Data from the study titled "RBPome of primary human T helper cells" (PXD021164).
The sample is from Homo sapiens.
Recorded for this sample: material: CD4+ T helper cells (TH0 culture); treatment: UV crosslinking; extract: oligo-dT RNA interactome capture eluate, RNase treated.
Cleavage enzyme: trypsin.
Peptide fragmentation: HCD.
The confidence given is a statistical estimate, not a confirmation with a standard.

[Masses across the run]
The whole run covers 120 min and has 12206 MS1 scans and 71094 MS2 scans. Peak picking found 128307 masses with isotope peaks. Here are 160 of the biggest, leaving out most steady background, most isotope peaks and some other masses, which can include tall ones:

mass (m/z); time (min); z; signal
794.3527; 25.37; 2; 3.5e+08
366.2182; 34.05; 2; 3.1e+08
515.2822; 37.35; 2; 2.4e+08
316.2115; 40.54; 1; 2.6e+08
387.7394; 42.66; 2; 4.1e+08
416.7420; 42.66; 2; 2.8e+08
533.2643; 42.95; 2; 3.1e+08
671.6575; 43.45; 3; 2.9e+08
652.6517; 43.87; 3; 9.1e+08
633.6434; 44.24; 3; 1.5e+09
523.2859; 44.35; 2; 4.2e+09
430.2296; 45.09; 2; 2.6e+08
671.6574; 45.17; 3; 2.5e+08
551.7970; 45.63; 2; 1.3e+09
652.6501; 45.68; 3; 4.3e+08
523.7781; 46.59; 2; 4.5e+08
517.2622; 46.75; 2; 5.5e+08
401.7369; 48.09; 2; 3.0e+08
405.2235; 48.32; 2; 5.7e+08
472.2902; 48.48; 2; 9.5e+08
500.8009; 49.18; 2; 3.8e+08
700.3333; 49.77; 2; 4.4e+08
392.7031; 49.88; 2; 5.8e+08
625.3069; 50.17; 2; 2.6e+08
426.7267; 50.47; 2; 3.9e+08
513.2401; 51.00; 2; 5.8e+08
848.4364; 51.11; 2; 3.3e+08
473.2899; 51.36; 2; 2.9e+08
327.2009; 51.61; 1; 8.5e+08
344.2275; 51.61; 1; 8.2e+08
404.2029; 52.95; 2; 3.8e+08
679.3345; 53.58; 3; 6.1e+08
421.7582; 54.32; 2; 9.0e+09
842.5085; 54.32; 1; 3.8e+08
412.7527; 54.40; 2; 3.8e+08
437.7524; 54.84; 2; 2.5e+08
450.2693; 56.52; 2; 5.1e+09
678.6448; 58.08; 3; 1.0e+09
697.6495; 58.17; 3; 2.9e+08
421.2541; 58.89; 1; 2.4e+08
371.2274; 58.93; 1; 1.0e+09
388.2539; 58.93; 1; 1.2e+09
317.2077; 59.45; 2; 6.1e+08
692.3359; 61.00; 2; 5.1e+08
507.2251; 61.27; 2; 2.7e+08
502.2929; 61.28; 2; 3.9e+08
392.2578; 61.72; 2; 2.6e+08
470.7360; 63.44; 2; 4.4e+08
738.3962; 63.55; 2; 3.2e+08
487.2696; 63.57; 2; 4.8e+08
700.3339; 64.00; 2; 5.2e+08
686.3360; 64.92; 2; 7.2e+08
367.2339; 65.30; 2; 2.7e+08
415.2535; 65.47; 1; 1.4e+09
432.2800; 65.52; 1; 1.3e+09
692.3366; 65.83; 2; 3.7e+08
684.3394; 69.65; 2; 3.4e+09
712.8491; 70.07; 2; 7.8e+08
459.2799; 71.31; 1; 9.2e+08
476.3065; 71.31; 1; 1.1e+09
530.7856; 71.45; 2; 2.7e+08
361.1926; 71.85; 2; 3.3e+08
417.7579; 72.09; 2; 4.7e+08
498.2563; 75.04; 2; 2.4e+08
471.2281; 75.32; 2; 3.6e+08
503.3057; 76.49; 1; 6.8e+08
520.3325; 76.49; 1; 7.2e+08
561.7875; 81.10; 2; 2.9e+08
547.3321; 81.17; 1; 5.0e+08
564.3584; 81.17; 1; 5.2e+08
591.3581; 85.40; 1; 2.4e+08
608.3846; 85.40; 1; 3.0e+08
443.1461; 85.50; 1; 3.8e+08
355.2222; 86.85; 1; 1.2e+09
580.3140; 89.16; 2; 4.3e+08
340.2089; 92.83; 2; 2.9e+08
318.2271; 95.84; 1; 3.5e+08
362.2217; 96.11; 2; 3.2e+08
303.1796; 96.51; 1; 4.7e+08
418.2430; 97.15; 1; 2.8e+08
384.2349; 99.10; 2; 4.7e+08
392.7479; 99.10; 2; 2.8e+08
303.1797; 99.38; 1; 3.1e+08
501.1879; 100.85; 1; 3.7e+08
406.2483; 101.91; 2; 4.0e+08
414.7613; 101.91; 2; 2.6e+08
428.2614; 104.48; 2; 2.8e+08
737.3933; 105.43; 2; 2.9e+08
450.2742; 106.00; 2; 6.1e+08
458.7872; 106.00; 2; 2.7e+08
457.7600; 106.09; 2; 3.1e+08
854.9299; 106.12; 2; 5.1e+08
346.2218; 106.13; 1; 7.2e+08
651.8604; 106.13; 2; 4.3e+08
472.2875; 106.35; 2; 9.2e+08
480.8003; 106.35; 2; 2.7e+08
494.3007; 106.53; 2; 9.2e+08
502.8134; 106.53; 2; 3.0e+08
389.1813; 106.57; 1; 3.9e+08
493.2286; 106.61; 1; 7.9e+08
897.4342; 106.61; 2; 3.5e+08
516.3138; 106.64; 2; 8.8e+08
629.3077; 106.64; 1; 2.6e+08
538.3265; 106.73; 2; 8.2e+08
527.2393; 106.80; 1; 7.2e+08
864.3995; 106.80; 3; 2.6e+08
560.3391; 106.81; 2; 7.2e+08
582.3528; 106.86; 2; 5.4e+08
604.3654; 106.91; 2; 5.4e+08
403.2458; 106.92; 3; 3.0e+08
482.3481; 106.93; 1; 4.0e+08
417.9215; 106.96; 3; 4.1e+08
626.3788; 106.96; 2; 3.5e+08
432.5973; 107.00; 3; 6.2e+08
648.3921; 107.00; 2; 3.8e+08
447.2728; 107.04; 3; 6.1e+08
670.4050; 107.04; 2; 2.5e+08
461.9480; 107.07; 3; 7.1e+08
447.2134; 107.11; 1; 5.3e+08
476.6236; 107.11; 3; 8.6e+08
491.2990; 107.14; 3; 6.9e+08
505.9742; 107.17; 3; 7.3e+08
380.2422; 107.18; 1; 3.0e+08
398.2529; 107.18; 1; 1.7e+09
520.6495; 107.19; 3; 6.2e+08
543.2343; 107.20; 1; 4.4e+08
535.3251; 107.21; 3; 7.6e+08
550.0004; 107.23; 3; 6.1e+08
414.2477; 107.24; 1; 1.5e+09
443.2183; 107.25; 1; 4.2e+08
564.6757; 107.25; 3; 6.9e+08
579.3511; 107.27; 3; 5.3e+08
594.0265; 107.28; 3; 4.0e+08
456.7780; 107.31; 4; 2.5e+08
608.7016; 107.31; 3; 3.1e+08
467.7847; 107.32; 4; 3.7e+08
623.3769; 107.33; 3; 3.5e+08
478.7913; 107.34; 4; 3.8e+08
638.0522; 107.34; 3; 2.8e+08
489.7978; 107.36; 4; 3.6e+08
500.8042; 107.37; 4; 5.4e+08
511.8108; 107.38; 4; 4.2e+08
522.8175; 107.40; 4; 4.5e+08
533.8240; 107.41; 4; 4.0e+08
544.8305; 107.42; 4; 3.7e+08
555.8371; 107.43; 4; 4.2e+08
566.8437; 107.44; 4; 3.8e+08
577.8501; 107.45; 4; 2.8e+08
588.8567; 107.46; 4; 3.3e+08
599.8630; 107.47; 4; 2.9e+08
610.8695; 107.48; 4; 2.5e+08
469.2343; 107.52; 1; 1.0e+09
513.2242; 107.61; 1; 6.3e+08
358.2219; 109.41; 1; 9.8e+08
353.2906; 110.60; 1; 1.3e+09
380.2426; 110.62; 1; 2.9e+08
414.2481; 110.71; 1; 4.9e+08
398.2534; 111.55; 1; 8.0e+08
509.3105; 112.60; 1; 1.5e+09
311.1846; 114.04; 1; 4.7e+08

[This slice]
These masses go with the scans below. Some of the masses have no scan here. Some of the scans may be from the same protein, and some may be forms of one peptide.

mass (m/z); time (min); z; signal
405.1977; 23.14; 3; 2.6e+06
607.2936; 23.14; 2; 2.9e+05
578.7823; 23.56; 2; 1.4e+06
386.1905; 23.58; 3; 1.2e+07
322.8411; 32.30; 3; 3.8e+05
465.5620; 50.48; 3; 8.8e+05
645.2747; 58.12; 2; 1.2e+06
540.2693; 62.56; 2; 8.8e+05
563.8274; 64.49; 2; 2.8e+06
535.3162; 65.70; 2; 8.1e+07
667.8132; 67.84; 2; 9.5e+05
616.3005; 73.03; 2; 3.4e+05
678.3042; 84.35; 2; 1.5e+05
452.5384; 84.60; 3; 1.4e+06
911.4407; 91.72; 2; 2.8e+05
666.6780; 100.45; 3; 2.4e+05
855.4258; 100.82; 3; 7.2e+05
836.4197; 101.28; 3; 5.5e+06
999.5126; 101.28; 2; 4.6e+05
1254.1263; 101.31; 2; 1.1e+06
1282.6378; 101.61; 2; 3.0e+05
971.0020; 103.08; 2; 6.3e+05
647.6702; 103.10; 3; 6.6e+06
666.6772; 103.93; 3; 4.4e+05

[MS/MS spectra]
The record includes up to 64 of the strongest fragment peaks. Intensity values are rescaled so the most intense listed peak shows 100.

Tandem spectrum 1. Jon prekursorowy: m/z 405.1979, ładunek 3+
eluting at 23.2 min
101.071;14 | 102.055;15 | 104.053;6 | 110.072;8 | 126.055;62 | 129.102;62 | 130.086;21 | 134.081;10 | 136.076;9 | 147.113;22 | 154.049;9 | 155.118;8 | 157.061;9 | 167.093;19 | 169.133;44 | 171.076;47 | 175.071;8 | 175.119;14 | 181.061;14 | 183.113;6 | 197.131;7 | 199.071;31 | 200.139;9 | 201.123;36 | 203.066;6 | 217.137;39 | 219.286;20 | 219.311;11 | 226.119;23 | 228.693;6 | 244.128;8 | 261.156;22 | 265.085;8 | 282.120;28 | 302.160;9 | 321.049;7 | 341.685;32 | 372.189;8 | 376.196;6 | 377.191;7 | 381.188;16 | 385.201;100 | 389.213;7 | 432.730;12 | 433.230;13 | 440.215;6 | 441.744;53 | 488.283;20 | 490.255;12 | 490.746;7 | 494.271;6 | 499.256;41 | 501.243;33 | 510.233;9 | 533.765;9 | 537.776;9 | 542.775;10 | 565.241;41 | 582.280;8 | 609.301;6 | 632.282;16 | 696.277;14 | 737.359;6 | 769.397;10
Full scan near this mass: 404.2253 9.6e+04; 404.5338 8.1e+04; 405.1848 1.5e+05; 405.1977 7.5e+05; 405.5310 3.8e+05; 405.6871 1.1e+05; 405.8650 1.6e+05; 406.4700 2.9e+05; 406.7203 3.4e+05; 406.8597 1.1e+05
Peptide: ESDLSH[Carbamidomethyl]VQNK
Match confidence: 90%
From: Heterogeneous nuclear ribonucleoprotein R (HNRNPR, O43390)
Peak assignments:
m/z 101.071: imm. Q
m/z 102.055: a_1
m/z 110.072: imm. H
m/z 129.102: y_1-18
m/z 130.086: y_1-17
m/z 147.113: y_1
m/z 199.071: b_2-18
m/z 244.128: y_2-17
m/z 261.156: y_2
m/z 341.685: y_5^2
m/z 372.189: y_3-17
m/z 376.196: y_6-18^2
m/z 381.188: internal SH[Carbamidomethyl]V
m/z 385.201: y_6^2
m/z 389.213: y_3
m/z 433.230: y_7-17^2
m/z 441.744: y_7^2
m/z 488.283: y_4
m/z 490.255: y_8-18^2
m/z 490.746: y_8-17^2
m/z 494.271: internal LSH[Carbamidomethyl]V
m/z 499.256: y_8^2
m/z 510.233: internal DLSH[Carbamidomethyl]
m/z 533.765: y_9-18^2
m/z 542.775: y_9^2
m/z 769.397: y_6

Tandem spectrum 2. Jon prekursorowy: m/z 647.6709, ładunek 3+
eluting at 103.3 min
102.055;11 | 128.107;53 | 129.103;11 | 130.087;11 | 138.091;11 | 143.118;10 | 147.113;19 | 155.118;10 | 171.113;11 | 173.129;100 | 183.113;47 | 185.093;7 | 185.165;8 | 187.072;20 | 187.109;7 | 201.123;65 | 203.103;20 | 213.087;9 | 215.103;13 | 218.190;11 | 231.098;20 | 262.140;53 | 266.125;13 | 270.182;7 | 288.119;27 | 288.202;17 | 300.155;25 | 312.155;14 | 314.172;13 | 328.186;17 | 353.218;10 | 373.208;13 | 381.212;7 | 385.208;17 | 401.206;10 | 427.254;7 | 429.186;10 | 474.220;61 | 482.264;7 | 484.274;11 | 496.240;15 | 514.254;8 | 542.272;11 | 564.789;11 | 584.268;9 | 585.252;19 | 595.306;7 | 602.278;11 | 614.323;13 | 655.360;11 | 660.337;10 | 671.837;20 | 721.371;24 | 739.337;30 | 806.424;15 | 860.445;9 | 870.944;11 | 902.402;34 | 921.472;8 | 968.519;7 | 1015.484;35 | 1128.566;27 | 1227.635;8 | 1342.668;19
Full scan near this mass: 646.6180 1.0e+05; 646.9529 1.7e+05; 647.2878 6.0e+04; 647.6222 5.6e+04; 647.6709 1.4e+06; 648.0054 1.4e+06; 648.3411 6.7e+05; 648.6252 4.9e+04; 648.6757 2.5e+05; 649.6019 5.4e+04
Peptide: VTEGLVDVILYHQPDDK
Match confidence: 99%
From: Heterogeneous nuclear ribonucleoprotein R (HNRNPR, O43390)
Peak assignments:
m/z 102.055: imm. E
m/z 129.103: y_1-18
m/z 130.087: y_1-17
m/z 143.118: internal GL-28
m/z 147.113: y_1
m/z 171.113: internal GL
m/z 173.129: a_2
m/z 183.113: b_2-18
m/z 185.093: internal PD-28
m/z 187.072: internal EG
m/z 187.109: internal VD-28
m/z 201.123: b_2
m/z 203.103: internal TE-28
m/z 213.087: internal PD
m/z 215.103: internal VD
m/z 231.098: internal TE
m/z 262.140: y_2
m/z 266.125: internal HQ
m/z 270.182: internal GLV
m/z 288.119: internal TEG
m/z 300.155: internal EGL
m/z 312.155: b_3-18
m/z 314.172: internal VDV
m/z 328.186: internal LVD
m/z 385.208: internal GLVD
m/z 401.206: internal TEGL
m/z 427.254: internal LVDV
m/z 429.186: internal YHQ
m/z 474.220: y_4
m/z 482.264: b_5-18
m/z 542.272: internal LYHQ
m/z 564.789: y_9^2
m/z 584.268: y_5-18
m/z 585.252: y_5-17
m/z 602.278: y_5
m/z 614.323: y_10^2
m/z 671.837: y_11^2
m/z 721.371: y_12^2
m/z 739.337: y_6
m/z 806.424: y_14^2
m/z 870.944: y_15^2
m/z 902.402: y_7
m/z 921.472: y_16^2
m/z 1015.484: y_8
m/z 1128.566: y_9
m/z 1227.635: y_10
m/z 1342.668: y_11

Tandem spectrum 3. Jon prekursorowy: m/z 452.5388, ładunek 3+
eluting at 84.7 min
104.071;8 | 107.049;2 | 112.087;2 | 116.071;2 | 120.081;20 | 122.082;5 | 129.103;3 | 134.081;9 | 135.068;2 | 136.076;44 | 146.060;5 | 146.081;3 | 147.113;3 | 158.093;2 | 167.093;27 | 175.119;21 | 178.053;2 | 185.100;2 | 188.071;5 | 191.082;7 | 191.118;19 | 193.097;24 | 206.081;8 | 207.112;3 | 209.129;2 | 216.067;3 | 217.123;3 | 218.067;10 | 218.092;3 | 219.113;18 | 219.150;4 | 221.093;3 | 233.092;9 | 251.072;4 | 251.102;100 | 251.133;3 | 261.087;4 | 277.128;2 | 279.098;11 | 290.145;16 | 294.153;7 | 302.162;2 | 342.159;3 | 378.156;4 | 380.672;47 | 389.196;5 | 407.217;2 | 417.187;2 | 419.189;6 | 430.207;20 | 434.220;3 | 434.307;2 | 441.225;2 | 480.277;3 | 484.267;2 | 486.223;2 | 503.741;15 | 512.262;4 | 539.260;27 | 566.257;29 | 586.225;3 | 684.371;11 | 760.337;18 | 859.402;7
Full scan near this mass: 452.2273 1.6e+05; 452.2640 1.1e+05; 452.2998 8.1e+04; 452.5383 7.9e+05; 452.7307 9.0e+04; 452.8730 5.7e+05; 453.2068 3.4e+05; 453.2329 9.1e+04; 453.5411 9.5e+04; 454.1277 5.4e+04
Peptide: DYAFVH[Carbamidomethyl]FEDR
Match confidence: 90%
From: Heterogeneous nuclear ribonucleoprotein R (HNRNPR, O43390)
Peak assignments:
m/z 112.087: imm. R-17
m/z 120.081: imm. F
m/z 136.076: imm. Y
m/z 158.093: y_1-17
m/z 175.119: y_1
m/z 191.118: internal AF-28
m/z 219.113: internal AF
m/z 251.102: a_2
m/z 261.087: b_2-18
m/z 279.098: b_2
m/z 290.145: y_2
m/z 342.159: internal H[Carbamidomethyl]F
m/z 380.672: y_5^2
m/z 419.189: y_3
m/z 430.207: y_6^2
m/z 441.225: internal FVH[Carbamidomethyl]
m/z 503.741: y_7^2
m/z 512.262: internal AFVH[Carbamidomethyl]
m/z 539.260: y_8^2
m/z 566.257: y_4
m/z 586.225: internal H[Carbamidomethyl]FED
m/z 760.337: y_5
m/z 859.402: y_6

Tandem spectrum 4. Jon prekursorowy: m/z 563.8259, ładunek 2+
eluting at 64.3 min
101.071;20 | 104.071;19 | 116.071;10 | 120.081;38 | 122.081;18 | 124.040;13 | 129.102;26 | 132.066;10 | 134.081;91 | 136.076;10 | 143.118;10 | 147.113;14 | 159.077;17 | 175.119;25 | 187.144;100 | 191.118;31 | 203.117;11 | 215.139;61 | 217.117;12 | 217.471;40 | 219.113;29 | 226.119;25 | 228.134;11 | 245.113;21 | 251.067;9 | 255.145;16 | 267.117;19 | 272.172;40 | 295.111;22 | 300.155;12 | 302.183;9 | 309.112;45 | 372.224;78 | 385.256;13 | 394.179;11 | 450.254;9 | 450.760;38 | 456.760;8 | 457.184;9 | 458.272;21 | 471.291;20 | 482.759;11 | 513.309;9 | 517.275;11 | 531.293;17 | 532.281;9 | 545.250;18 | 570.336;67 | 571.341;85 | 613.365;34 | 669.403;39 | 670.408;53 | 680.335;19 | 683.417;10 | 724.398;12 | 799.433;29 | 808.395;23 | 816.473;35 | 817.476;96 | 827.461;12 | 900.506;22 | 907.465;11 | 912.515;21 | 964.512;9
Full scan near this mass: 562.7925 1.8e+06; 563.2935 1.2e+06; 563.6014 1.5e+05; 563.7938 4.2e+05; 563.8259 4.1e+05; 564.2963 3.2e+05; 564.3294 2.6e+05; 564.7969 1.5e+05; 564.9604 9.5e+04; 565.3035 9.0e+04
Peptide: TLIE[Carbamidomethyl]AGLPQK
Match confidence: 90%
From: Heterogeneous nuclear ribonucleoprotein R (HNRNPR, O43390)
Peak assignments:
m/z 101.071: imm. Q
m/z 129.102: y_1-18
m/z 147.113: y_1
m/z 187.144: a_2
m/z 215.139: b_2
m/z 372.224: y_3
m/z 456.760: y_8^2
m/z 513.309: y_9^2
m/z 613.365: y_6
m/z 799.433: y_7
m/z 912.515: y_8

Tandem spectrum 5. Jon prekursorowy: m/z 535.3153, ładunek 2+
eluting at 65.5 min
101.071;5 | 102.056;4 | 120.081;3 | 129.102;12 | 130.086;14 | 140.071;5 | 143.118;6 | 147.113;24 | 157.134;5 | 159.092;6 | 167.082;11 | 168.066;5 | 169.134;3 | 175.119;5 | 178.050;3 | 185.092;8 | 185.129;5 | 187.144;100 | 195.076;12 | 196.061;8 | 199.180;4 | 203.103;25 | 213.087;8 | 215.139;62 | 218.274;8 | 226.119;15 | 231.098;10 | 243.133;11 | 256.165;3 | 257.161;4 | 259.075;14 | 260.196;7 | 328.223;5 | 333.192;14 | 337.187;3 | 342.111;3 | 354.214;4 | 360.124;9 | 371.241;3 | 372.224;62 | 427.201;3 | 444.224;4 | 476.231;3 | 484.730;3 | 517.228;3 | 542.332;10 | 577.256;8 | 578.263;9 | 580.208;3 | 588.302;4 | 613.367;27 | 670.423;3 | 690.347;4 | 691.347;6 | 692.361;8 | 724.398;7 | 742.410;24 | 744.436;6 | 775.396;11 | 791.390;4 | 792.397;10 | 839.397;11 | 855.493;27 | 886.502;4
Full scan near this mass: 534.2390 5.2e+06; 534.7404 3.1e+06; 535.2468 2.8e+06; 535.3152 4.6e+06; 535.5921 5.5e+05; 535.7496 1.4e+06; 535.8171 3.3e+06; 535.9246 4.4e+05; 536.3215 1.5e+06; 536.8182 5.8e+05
Relative to scan 4, the neutral mass is about 57.02 Da lighter. Recurring here: scan 4's b_2, y_1, y_3 and y_6. Moved by the same mass: scan 4's y_7 to 742.410, y_8 to 855.493.
Peptide: TLIEAGLPQK
Match confidence: 99%
From: Heterogeneous nuclear ribonucleoprotein R (HNRNPR, O43390)
Peak assignments:
m/z 101.071: imm. Q
m/z 102.056: imm. E
m/z 129.102: y_1-18
m/z 130.086: y_1-17
m/z 147.113: y_1
m/z 187.144: a_2
m/z 215.139: b_2
m/z 226.119: internal PQ
m/z 243.133: internal IE
m/z 257.161: y_2-18
m/z 328.223: b_3
m/z 354.214: y_3-18
m/z 372.224: y_3
m/z 542.332: y_5
m/z 613.367: y_6
m/z 724.398: y_7-18
m/z 742.410: y_7
m/z 855.493: y_8

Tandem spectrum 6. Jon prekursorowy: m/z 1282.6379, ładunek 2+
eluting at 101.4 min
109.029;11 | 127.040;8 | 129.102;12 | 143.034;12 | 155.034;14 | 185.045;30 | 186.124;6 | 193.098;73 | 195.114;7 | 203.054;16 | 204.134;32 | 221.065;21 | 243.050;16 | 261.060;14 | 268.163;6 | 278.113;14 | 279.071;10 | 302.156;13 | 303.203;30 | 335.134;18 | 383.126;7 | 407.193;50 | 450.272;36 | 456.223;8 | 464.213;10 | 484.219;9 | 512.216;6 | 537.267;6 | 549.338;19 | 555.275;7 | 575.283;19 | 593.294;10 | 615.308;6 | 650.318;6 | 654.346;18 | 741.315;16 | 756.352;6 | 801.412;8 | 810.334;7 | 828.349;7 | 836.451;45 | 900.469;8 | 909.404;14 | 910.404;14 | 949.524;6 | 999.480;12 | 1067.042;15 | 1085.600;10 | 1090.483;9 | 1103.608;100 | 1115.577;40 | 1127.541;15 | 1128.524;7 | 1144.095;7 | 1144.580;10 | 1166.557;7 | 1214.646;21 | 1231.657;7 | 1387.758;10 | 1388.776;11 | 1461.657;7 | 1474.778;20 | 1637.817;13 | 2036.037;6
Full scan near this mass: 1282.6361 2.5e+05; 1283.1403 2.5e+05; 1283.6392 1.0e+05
Peptide: [Carbamidomethyl]-YGGPPPDSVYSGVQPGIGTEVFVGK
Match confidence: 65%
From: Heterogeneous nuclear ribonucleoprotein R (HNRNPR, O43390), if the peptide is right
Peak assignments:
m/z 129.102: y_1-18
m/z 186.124: y_2-18
m/z 193.098: a_1
m/z 195.114: internal PP
m/z 204.134: y_2
m/z 268.163: internal PGI
m/z 278.113: b_2
m/z 303.203: y_3
m/z 335.134: b_3
m/z 407.193: internal PPPD
m/z 450.272: y_4
m/z 549.338: y_5
m/z 555.275: internal PGIGTE
m/z 593.294: internal PPPDSV
m/z 741.315: b_7
m/z 810.334: b_8-18
m/z 828.349: b_8
m/z 836.451: y_8
m/z 909.404: b_9-18
m/z 910.404: b_9-18+i
m/z 949.524: y_9
m/z 1067.042: y_21^2
m/z 1085.600: y_11-18
m/z 1090.483: b_10
m/z 1103.608: y_11
m/z 1115.577: y_22^2
m/z 1144.095: y_23^2
m/z 1214.646: y_12-17
m/z 1231.657: y_12
m/z 1387.758: y_14
m/z 1461.657: b_14
m/z 1474.778: y_15
m/z 2036.037: y_20

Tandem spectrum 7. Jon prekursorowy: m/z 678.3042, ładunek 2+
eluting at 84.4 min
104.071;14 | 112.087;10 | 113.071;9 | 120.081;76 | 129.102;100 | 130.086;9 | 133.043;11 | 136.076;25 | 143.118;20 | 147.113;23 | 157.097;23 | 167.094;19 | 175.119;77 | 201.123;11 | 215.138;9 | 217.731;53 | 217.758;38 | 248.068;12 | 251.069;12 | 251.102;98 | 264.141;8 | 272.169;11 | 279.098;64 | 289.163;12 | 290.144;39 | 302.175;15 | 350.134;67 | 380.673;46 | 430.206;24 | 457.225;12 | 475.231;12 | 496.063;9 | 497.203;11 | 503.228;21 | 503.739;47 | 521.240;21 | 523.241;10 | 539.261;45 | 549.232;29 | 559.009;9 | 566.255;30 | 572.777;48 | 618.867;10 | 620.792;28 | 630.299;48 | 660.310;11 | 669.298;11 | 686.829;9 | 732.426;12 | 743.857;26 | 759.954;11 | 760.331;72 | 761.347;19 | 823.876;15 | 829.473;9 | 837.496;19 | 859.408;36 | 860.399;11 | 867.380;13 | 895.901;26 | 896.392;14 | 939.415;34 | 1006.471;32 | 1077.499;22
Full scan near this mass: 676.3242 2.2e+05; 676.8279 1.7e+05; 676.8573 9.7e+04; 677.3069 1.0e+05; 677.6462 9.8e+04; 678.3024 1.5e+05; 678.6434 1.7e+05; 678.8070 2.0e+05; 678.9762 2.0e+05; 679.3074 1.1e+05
Same neutral mass as scan 3, at another charge and at about the same time. The peaks in common include scan 3's y_2, y_4, y_5, y_5^2, y_6, y_6^2, y_7^2 and y_8^2.
Peptide: DYAFVH[Carbamidomethyl]FEDR
Match confidence: 75%
From: Heterogeneous nuclear ribonucleoprotein R (HNRNPR, O43390), if the peptide is right
Peak assignments:
m/z 112.087: imm. R-17
m/z 120.081: imm. F
m/z 136.076: imm. Y
m/z 175.119: y_1
m/z 251.102: a_2
m/z 279.098: b_2
m/z 290.144: y_2
m/z 350.134: b_3
m/z 380.673: y_5^2
m/z 430.206: y_6^2
m/z 497.203: b_4
m/z 503.739: y_7^2
m/z 539.261: y_8^2
m/z 549.232: y_4-17
m/z 566.255: y_4
m/z 620.792: y_9^2
m/z 669.298: prec-18^2
m/z 760.331: y_5
m/z 859.408: y_6
m/z 1006.471: y_7
m/z 1077.499: y_8

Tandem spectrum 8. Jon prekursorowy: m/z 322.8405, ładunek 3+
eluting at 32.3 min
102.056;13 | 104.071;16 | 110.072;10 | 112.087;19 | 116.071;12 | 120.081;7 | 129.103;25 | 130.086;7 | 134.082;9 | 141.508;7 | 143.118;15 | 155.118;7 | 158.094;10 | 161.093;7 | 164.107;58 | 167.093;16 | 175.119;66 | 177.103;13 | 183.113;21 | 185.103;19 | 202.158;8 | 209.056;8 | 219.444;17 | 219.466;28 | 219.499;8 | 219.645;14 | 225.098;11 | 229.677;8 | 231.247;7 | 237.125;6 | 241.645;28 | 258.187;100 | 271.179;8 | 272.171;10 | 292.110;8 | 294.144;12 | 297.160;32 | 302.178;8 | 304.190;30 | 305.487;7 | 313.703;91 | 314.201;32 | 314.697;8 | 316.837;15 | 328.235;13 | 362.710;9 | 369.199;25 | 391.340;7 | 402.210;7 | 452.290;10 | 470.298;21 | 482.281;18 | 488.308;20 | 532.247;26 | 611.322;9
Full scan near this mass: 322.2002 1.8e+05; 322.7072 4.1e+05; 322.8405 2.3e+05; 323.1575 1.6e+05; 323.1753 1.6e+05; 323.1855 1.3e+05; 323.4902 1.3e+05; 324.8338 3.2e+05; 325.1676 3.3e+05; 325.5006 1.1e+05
Peptide: QNLEIH[Carbamidomethyl]R
Match confidence: 90%
From: RNA-binding protein 6 (RBM6, P78332) (or a close relative)
Peak assignments:
m/z 102.056: imm. E
m/z 110.072: imm. H
m/z 112.087: imm. R-17
m/z 158.094: y_1-17
m/z 175.119: y_1
m/z 185.103: y_2^2
m/z 225.098: b_2-18
m/z 241.645: y_3^2
m/z 297.160: y_4-18^2
m/z 316.837: prec-18^3
m/z 362.710: y_5^2
m/z 369.199: y_2
m/z 482.281: y_3
m/z 611.322: y_4

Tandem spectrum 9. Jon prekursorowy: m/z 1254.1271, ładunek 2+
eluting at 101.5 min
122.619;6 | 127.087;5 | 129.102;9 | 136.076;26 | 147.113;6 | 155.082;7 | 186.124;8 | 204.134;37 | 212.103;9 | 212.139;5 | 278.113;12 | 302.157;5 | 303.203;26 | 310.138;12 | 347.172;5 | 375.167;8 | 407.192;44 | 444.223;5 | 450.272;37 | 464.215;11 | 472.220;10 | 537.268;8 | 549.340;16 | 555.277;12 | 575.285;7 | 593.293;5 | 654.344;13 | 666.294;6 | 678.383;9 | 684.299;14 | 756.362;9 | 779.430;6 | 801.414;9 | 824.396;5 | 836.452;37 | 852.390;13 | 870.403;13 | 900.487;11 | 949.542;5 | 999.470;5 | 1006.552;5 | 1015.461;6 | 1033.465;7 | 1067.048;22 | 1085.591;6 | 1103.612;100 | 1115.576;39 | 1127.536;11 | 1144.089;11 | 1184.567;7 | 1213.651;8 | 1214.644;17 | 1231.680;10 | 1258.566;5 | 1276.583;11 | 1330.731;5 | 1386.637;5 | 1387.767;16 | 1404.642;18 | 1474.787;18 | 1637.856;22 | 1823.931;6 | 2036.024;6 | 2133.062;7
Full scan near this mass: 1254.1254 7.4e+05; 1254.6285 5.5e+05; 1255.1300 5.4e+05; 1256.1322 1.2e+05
Peptide: YGGPPPDSVYSGVQPGIGTEVFVGK
Match confidence: 99%
From: Heterogeneous nuclear ribonucleoprotein R (HNRNPR, O43390)
Peak assignments:
m/z 127.087: internal GP-28
m/z 129.102: y_1-18
m/z 136.076: imm. Y
m/z 147.113: y_1
m/z 155.082: internal GP
m/z 186.124: y_2-18
m/z 204.134: y_2
m/z 212.103: internal GGP
m/z 278.113: b_3
m/z 303.203: y_3
m/z 310.138: internal PPD
m/z 347.172: a_4
m/z 375.167: b_4
m/z 407.192: internal PPPD
m/z 444.223: a_5
m/z 450.272: y_4
m/z 472.220: b_5
m/z 549.340: y_5
m/z 555.277: internal PGIGTE
m/z 593.293: internal PPPDSV
m/z 666.294: b_7-18
m/z 678.383: y_6
m/z 684.299: b_7
m/z 779.430: y_7
m/z 836.452: y_8
m/z 852.390: b_9-18
m/z 870.403: b_9
m/z 949.542: y_9
m/z 1006.552: y_10
m/z 1015.461: b_10-18
m/z 1033.465: b_10
m/z 1067.048: y_21^2
m/z 1085.591: y_11-18
m/z 1103.612: y_11
m/z 1115.576: y_22^2
m/z 1144.089: y_23^2
m/z 1213.651: y_12-18
m/z 1214.644: y_12-17
m/z 1231.680: y_12
m/z 1258.566: b_13-18
m/z 1276.583: b_13
m/z 1330.731: y_13
m/z 1386.637: b_14-18
m/z 1387.767: y_14
m/z 1404.642: b_14
m/z 1474.787: y_15
m/z 1637.856: y_16
m/z 2036.024: y_20

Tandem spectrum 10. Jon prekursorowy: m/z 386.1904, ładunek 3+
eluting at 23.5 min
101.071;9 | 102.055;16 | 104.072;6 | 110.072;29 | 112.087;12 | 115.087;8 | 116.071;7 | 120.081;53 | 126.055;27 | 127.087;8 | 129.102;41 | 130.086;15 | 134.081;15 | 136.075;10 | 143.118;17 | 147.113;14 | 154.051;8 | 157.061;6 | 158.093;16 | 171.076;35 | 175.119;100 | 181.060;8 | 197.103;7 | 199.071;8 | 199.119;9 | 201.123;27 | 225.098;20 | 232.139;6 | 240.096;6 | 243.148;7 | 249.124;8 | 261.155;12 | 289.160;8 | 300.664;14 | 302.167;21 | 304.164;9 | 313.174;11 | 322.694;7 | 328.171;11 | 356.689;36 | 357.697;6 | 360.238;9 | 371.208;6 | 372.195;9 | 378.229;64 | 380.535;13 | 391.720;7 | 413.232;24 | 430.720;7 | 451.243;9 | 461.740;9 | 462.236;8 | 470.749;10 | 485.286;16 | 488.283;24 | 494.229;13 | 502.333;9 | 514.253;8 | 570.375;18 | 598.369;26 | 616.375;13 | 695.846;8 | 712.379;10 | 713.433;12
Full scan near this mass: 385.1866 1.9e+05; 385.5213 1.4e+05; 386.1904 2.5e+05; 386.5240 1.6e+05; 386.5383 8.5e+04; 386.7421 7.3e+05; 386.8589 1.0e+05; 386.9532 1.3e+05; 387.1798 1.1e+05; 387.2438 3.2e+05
Against scan 1, the neutral mass is about 57.02 Da lighter. The peaks in common include scan 1's y_1, y_2 and y_4. Moved by the same mass, divided by the ion's charge: that scan's y_5^2 to 313.174, y_6 to 712.379, y_6^2 to 356.689, y_7^2 to 413.232, y_8^2 to 470.749.
Peptide: ESDLSHVQNK
Match confidence: 99%
From: Heterogeneous nuclear ribonucleoprotein R (HNRNPR, O43390)
Peak assignments:
m/z 101.071: imm. Q
m/z 102.055: a_1
m/z 110.072: imm. H
m/z 129.102: y_1-18
m/z 130.086: y_1-17
m/z 147.113: y_1
m/z 199.071: b_2-18
m/z 261.155: y_2
m/z 313.174: y_5^2
m/z 356.689: y_6^2
m/z 413.232: y_7^2
m/z 461.740: y_8-18^2
m/z 462.236: y_8-17^2
m/z 470.749: y_8^2
m/z 488.283: y_4
m/z 712.379: y_6

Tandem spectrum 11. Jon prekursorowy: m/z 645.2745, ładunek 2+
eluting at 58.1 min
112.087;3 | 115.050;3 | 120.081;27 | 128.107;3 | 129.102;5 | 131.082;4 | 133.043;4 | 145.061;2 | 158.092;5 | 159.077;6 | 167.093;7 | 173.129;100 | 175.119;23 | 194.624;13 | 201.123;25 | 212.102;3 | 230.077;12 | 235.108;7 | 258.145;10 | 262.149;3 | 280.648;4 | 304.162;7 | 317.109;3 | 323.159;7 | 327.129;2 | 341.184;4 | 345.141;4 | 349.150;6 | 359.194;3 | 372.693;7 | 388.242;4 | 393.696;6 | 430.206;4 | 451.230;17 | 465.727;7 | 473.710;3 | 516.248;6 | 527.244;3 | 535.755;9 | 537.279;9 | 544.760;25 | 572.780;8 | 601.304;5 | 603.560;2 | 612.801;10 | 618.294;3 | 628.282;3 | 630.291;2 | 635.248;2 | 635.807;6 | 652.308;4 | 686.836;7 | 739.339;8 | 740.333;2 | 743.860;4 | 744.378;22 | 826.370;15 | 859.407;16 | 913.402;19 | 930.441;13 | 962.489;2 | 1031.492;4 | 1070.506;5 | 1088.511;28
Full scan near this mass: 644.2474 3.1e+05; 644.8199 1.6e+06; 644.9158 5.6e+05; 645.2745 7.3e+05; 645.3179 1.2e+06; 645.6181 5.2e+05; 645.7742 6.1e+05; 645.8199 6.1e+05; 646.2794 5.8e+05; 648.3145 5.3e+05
Peptide: GGDFSSSDFQSR
Match confidence: 99%
From: RNA-binding protein 6 (RBM6, P78332)
Peak assignments:
m/z 112.087: imm. R-17
m/z 115.050: b_2
m/z 120.081: imm. F
m/z 158.092: y_1-17
m/z 175.119: y_1
m/z 230.077: b_3
m/z 262.149: y_2
m/z 537.279: y_4
m/z 652.308: y_5
m/z 739.339: y_6
m/z 826.370: y_7
m/z 913.402: y_8

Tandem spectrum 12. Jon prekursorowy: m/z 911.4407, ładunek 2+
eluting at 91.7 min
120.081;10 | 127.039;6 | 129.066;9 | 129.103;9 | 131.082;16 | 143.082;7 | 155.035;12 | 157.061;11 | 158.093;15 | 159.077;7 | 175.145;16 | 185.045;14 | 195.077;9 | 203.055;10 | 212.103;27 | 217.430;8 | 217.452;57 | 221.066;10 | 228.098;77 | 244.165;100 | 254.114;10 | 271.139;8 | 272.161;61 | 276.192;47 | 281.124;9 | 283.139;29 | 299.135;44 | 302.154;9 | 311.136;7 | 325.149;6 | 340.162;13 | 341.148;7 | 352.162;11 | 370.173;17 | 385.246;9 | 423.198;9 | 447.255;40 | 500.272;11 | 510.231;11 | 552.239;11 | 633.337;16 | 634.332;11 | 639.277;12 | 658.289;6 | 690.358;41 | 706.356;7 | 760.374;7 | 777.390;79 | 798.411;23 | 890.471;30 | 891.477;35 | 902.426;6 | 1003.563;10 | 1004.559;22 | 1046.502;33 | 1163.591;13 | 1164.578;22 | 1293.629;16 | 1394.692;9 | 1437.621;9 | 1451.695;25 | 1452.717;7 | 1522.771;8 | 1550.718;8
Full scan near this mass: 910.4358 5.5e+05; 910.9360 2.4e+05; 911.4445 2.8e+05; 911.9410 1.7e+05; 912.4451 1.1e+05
Peptide: [Carbamidomethyl]-TIIDFEPNETTDLEK
Match confidence: 35%
From: Probable helicase with zinc finger domain (HELZ, P42694), if the peptide is right
Peak assignments:
m/z 120.081: imm. F
m/z 129.103: y_1-18
m/z 131.082: a_1
m/z 159.077: b_1
m/z 244.165: a_2
m/z 272.161: b_2
m/z 341.148: internal EPN
m/z 385.246: b_3
m/z 500.272: b_4
m/z 706.356: y_6
m/z 902.426: prec-18^2
m/z 1046.502: y_9
m/z 1437.621: y_12
m/z 1550.718: y_13

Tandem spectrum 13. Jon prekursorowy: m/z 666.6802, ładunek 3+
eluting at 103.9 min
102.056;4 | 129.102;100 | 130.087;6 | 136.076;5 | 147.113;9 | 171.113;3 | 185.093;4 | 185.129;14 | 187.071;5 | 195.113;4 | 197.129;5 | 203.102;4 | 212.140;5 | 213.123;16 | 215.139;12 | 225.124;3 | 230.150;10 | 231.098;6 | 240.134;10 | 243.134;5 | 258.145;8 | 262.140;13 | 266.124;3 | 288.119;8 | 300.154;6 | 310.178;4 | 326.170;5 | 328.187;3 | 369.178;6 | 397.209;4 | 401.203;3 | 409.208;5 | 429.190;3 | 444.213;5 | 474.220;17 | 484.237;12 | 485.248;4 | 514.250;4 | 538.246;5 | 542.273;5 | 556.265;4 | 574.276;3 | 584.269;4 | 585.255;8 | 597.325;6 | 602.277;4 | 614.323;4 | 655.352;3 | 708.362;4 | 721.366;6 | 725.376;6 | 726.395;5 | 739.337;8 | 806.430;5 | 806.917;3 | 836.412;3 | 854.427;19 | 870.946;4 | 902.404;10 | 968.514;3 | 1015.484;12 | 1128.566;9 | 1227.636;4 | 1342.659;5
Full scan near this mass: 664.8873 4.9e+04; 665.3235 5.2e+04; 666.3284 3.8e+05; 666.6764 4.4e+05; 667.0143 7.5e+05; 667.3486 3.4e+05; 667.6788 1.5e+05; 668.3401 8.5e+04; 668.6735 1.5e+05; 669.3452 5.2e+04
Relative to scan 2, this peptide measures about 57.03 Da heavier. Recurring here: that scan's y_8, y_9, y_10, y_10^2, y_11, y_12^2, y_14^2 and y_15^2. Shifted by that mass: scan 2's b_2 to 258.145.
Peptide: [Carbamidomethyl]-VTEGLVDVILYHQPDDK
Match confidence: 70%
From: Heterogeneous nuclear ribonucleoprotein R (HNRNPR, O43390), if the peptide is right
Peak assignments:
m/z 102.056: imm. E
m/z 129.102: a_1
m/z 130.087: y_1-17
m/z 136.076: imm. Y
m/z 147.113: y_1
m/z 171.113: internal GL
m/z 187.071: internal EG
m/z 203.102: internal TE-28
m/z 230.150: a_2
m/z 231.098: internal TE
m/z 240.134: b_2-18
m/z 258.145: b_2
m/z 262.140: y_2
m/z 266.124: internal HQ
m/z 288.119: internal TEG
m/z 300.154: internal EGL
m/z 328.187: internal LVD
m/z 369.178: b_3-18
m/z 401.203: internal TEGL
m/z 429.190: internal YHQ
m/z 444.213: b_4
m/z 474.220: y_4
m/z 542.273: internal LYHQ
m/z 584.269: y_5-18
m/z 585.255: y_5-17
m/z 602.277: y_5
m/z 614.323: y_10^2
m/z 721.366: y_12^2
m/z 739.337: y_6
m/z 806.430: y_14^2
m/z 870.946: y_15^2
m/z 902.404: y_7
m/z 1015.484: y_8
m/z 1128.566: y_9
m/z 1227.636: y_10
m/z 1342.659: y_11

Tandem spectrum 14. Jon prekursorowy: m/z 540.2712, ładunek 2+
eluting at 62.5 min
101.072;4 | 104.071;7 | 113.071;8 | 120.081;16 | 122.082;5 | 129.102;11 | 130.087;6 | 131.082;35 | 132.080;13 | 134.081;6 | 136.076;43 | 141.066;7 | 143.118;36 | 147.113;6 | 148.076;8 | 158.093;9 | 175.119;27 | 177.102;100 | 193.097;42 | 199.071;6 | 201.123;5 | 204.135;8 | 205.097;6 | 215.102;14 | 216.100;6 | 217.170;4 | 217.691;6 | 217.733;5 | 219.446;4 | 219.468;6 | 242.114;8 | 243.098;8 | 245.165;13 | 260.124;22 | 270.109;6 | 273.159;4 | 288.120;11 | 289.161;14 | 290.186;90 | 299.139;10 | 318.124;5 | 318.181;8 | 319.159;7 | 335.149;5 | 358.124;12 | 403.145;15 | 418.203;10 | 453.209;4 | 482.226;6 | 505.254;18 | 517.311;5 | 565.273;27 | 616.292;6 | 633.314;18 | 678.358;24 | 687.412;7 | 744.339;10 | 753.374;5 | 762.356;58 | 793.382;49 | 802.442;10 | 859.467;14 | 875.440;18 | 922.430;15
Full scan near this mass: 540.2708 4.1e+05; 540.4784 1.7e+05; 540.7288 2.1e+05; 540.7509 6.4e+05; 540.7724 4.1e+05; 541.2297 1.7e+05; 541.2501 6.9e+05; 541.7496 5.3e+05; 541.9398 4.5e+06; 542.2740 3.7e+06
Peptide: [Carbamidomethyl]-FLEQGIC[Carbamidomethyl]R
Match confidence: 85%
From: Probable helicase with zinc finger domain (HELZ, P42694)
Peak assignments:
m/z 101.072: imm. Q
m/z 120.081: imm. F
m/z 158.093: y_1-17
m/z 175.119: y_1
m/z 177.102: a_1
m/z 205.097: b_1
m/z 290.186: a_2
m/z 318.124: y_2-17
m/z 318.181: b_2
m/z 335.149: y_2
m/z 505.254: y_4
m/z 616.292: y_5-17
m/z 633.314: y_5
m/z 744.339: y_6-18
m/z 762.356: y_6
m/z 875.440: y_7

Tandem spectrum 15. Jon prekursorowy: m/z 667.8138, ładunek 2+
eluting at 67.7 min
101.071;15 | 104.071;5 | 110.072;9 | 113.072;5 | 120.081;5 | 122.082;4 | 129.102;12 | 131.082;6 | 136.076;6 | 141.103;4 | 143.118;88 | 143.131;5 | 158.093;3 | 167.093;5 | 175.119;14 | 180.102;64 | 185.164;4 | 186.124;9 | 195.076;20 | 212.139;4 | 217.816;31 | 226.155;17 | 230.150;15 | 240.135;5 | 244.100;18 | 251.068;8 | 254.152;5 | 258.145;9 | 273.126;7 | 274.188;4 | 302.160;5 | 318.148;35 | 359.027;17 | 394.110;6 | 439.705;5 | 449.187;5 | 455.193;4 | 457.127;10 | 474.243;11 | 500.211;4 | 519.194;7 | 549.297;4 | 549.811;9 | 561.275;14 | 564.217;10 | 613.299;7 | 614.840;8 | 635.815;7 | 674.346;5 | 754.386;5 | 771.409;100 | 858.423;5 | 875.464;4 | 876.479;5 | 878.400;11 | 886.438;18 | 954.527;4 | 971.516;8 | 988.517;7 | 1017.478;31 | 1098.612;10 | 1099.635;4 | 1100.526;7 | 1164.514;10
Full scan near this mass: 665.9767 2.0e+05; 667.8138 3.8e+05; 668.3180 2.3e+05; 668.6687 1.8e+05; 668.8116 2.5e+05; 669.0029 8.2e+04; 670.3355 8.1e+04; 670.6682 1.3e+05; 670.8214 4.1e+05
Peptide: [Carbamidomethyl]-LM[Oxidation]MDPLSGQNR
Match confidence: 90%
From: Heterogeneous nuclear ribonucleoprotein R (HNRNPR, O43390)
Peak assignments:
m/z 101.071: imm. Q
m/z 143.118: a_1
m/z 158.093: y_1-17
m/z 175.119: y_1
m/z 240.135: internal LSG-18
m/z 254.152: b_2-64
m/z 258.145: internal LSG
m/z 318.148: b_2
m/z 394.110: internal M[Oxidation]MD
m/z 449.187: b_3
m/z 474.243: y_4
m/z 561.275: y_5
m/z 564.217: b_4
m/z 635.815: prec-64^2
m/z 754.386: y_7-17
m/z 771.409: y_7
m/z 886.438: y_8
m/z 1017.478: y_9
m/z 1164.514: y_10

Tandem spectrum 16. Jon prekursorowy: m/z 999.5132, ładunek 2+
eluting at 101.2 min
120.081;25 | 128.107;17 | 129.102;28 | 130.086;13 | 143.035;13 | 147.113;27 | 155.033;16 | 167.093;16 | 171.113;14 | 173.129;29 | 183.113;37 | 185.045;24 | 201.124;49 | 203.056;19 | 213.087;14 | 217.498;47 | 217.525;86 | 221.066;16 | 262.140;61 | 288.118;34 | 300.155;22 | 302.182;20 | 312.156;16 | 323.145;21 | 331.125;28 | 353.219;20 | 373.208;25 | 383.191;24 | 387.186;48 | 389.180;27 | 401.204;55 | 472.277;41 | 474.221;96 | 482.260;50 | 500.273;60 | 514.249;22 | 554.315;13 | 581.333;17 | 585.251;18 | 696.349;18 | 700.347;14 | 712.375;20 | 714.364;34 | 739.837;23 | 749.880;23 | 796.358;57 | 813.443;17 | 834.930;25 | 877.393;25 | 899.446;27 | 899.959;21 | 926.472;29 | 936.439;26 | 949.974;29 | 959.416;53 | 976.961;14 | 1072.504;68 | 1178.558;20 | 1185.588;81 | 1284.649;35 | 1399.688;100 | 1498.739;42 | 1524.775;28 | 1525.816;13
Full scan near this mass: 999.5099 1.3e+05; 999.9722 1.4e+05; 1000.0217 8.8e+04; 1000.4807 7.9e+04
Compared with scan 2, the neutral mass is about 57.02 Da heavier. The peaks in common include scan 2's b_2, y_1, y_2 and y_4. Moved by the same mass: that scan's y_6 to 796.358, y_7 to 959.416, y_8 to 1072.504, y_9 to 1185.588, y_10 to 1284.649.
Peptide: VTEGLVDVILYH[Carbamidomethyl]QPDDK
Match confidence: 75%
From: Heterogeneous nuclear ribonucleoprotein R (HNRNPR, O43390), if the peptide is right
Peak assignments:
m/z 129.102: y_1-18
m/z 130.086: y_1-17
m/z 147.113: y_1
m/z 171.113: internal GL
m/z 173.129: a_2
m/z 183.113: b_2-18
m/z 201.124: b_2
m/z 213.087: internal PD
m/z 262.140: y_2
m/z 288.118: internal TEG
m/z 300.155: internal EGL
m/z 312.156: b_3-18
m/z 323.145: internal H[Carbamidomethyl]Q
m/z 387.186: b_4
m/z 401.204: internal TEGL
m/z 472.277: a_5
m/z 474.221: y_4
m/z 482.260: b_5-18
m/z 500.273: b_5
m/z 581.333: b_6-18
m/z 585.251: y_5-17
m/z 696.349: b_7-18
m/z 700.347: y_11^2
m/z 714.364: b_7
m/z 749.880: y_12^2
m/z 796.358: y_6
m/z 813.443: b_8
m/z 834.930: y_14^2
m/z 899.446: y_15^2
m/z 926.472: b_16^2
m/z 949.974: y_16^2
m/z 959.416: y_7
m/z 1072.504: y_8
m/z 1185.588: y_9
m/z 1284.649: y_10
m/z 1399.688: y_11
m/z 1498.739: y_12

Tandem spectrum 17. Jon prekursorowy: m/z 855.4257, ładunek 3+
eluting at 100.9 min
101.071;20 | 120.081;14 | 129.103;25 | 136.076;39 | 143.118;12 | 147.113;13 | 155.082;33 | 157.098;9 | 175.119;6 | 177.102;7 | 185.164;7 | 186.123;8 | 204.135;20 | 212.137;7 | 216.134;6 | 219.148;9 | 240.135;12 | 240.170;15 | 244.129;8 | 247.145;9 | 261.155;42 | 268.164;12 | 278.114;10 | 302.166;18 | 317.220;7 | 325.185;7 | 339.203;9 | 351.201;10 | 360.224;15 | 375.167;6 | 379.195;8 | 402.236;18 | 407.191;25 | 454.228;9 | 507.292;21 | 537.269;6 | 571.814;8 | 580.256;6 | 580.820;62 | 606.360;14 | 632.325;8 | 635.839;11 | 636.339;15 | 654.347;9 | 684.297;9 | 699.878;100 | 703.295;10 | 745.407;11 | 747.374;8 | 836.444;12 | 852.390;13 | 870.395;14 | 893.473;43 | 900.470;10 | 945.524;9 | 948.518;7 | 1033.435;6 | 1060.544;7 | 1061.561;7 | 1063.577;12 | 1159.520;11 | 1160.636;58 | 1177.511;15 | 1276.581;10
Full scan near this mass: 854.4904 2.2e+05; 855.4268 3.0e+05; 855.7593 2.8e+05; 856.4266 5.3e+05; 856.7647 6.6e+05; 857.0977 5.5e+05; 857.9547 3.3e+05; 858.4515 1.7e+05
Peptide: not identified

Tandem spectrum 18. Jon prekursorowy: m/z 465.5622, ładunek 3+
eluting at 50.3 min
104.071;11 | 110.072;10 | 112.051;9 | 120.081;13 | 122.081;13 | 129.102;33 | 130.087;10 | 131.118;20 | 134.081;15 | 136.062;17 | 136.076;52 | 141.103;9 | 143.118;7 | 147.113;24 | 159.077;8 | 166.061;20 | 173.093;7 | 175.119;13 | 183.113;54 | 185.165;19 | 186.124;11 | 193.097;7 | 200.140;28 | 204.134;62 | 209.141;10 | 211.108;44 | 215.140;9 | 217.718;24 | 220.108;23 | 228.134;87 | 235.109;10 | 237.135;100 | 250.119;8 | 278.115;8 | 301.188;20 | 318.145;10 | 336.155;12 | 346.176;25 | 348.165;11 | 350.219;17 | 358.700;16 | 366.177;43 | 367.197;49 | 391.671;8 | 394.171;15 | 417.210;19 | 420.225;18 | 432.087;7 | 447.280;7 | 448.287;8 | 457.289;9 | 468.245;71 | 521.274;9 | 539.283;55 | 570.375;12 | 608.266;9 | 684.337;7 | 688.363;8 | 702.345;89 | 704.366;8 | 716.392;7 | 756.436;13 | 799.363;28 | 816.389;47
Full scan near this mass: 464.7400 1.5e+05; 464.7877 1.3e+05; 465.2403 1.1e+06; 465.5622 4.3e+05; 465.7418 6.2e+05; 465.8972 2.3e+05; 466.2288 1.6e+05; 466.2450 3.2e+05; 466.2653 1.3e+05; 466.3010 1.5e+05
Peptide: LC[Carbamidomethyl]DSYE[Carbamidomethyl]IRPGK
Match confidence: 35%
Runners-up: [Carbamidomethyl]-LC[Carbamidomethyl]DSYEIRPGK [5%]
From: Heterogeneous nuclear ribonucleoprotein R (HNRNPR, O43390), if the peptide is right
Peak assignments for the leading candidate:
m/z 129.102: y_1-18
m/z 130.087: y_1-17
m/z 136.076: imm. Y
m/z 147.113: y_1
m/z 186.124: y_2-18
m/z 204.134: y_2
m/z 301.188: y_3
m/z 457.289: y_4
m/z 570.375: y_5
m/z 756.436: y_6

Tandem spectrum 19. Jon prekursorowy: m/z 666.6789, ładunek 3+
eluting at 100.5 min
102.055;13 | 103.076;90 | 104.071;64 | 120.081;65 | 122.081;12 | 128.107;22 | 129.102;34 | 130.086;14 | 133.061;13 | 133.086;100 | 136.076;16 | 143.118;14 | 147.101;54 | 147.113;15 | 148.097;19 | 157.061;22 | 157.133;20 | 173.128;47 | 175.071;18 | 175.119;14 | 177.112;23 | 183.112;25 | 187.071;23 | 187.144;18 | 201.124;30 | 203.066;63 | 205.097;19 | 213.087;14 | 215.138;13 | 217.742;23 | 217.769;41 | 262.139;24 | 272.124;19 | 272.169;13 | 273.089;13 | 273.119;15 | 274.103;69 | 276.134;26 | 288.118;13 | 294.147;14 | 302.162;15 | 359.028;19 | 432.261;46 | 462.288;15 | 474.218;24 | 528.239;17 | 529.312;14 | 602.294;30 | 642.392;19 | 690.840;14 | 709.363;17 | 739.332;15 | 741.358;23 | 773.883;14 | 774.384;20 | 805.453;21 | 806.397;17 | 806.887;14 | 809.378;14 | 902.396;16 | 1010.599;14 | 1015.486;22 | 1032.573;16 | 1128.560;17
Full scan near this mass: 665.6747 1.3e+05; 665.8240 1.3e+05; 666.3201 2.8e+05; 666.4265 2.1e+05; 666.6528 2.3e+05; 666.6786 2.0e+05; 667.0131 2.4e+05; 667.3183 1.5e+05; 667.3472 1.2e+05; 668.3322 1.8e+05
Peptide: VTEGLVD[Carbamidomethyl]VILYHQPDDK
Match confidence: 35%
Runners-up: VTE[Carbamidomethyl]GLVDVILYHQPDDK [35%]
From: Heterogeneous nuclear ribonucleoprotein R (HNRNPR, O43390), if the peptide is right
Peak assignments for the leading candidate:
m/z 102.055: imm. E
m/z 129.102: y_1-18
m/z 130.086: y_1-17
m/z 136.076: imm. Y
m/z 147.113: y_1
m/z 173.128: a_2
m/z 183.112: b_2-18
m/z 201.124: b_2
m/z 262.139: y_2
m/z 474.218: y_4
m/z 739.332: y_6
m/z 741.358: y_12-17^2
m/z 902.396: y_7
m/z 1015.486: y_8
m/z 1128.560: y_9

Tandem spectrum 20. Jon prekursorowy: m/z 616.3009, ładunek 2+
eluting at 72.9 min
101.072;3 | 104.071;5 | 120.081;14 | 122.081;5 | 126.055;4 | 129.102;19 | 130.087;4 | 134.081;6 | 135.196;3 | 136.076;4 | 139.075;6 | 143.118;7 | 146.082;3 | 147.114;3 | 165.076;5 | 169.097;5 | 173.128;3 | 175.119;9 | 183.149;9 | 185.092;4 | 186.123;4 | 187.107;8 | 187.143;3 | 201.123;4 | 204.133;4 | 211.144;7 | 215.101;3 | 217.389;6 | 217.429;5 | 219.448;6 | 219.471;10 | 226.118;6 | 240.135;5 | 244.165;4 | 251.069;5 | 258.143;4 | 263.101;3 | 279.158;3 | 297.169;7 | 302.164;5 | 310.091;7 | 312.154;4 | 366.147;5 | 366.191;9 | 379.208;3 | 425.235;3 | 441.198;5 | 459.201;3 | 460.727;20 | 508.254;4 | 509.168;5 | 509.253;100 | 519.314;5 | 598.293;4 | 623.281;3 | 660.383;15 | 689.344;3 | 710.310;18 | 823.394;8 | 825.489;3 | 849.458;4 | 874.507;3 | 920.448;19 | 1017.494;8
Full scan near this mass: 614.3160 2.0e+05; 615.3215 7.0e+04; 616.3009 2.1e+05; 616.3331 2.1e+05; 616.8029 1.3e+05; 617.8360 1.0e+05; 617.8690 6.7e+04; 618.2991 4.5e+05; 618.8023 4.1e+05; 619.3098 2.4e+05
Peptide: VDPPISDEFGR
Match confidence: 99%
From: La-related protein 1B (LARP1B, Q659C4)
Peak assignments:
m/z 120.081: imm. F
m/z 173.128: internal IS-28
m/z 175.119: y_1
m/z 183.149: internal PI-28
m/z 187.107: a_2
m/z 201.123: internal IS
m/z 211.144: internal PI
m/z 215.101: b_2
m/z 312.154: b_3
m/z 379.208: y_3
m/z 460.727: y_8^2
m/z 508.254: y_4
m/z 509.253: y_9^2
m/z 623.281: y_5
m/z 710.310: y_6
m/z 823.394: y_7
m/z 920.448: y_8
m/z 1017.494: y_9

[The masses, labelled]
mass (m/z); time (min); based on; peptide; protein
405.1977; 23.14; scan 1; ESDLSH[Carbamidomethyl]VQNK; HNRNPR
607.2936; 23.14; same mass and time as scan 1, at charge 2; ESDLSH[Carbamidomethyl]VQNK; HNRNPR
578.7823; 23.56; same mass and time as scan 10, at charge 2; ESDLSHVQNK; HNRNPR
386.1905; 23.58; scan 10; ESDLSHVQNK; HNRNPR
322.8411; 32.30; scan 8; QNLEIH[Carbamidomethyl]R; RBM6 (or a close relative)
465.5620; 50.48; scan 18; LC[Carbamidomethyl]DSYE[Carbamidomethyl]IRPGK (only a guess); HNRNPR, if the peptide is right
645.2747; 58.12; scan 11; GGDFSSSDFQSR; RBM6
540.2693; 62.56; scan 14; [Carbamidomethyl]-FLEQGIC[Carbamidomethyl]R; HELZ
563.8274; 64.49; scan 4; TLIE[Carbamidomethyl]AGLPQK; HNRNPR
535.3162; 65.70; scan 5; TLIEAGLPQK; HNRNPR
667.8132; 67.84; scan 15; [Carbamidomethyl]-LM[Oxidation]MDPLSGQNR; HNRNPR
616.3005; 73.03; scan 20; VDPPISDEFGR; LARP1B
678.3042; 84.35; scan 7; DYAFVH[Carbamidomethyl]FEDR (uncertain); HNRNPR, if the peptide is right
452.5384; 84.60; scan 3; DYAFVH[Carbamidomethyl]FEDR; HNRNPR
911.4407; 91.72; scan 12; [Carbamidomethyl]-TIIDFEPNETTDLEK (only a guess); HELZ, if the peptide is right
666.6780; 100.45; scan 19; VTEGLVD[Carbamidomethyl]VILYHQPDDK (only a guess); HNRNPR, if the peptide is right
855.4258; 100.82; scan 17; unknown; -
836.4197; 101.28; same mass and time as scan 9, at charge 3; YGGPPPDSVYSGVQPGIGTEVFVGK; HNRNPR
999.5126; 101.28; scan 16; VTEGLVDVILYH[Carbamidomethyl]QPDDK (uncertain); HNRNPR, if the peptide is right
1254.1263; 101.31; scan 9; YGGPPPDSVYSGVQPGIGTEVFVGK; HNRNPR
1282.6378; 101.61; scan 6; [Carbamidomethyl]-YGGPPPDSVYSGVQPGIGTEVFVGK (uncertain); HNRNPR, if the peptide is right
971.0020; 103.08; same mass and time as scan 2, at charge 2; VTEGLVDVILYHQPDDK; HNRNPR
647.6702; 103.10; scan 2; VTEGLVDVILYHQPDDK; HNRNPR
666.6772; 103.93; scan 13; [Carbamidomethyl]-VTEGLVDVILYHQPDDK (uncertain); HNRNPR, if the peptide is right

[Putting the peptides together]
- Scans 1, 2, 3, 4, 5, 9, 10 and 15: 6 peptides of Heterogeneous nuclear ribonucleoprotein R (HNRNPR, O43390). These scans cover residues 32-41, 85-94, 147-171, 196-206, 269-285 and 375-384 of its 633 residues. Scans 6, 7, 13, 16, 18 and 19 may belong here too.
- Scans 8 and 11: 2 peptides of RNA-binding protein 6 (RBM6, P78332). These scans cover residues 97-108 and 982-988 of its 1123 residues. 1 of the peptides could also come from a close relative.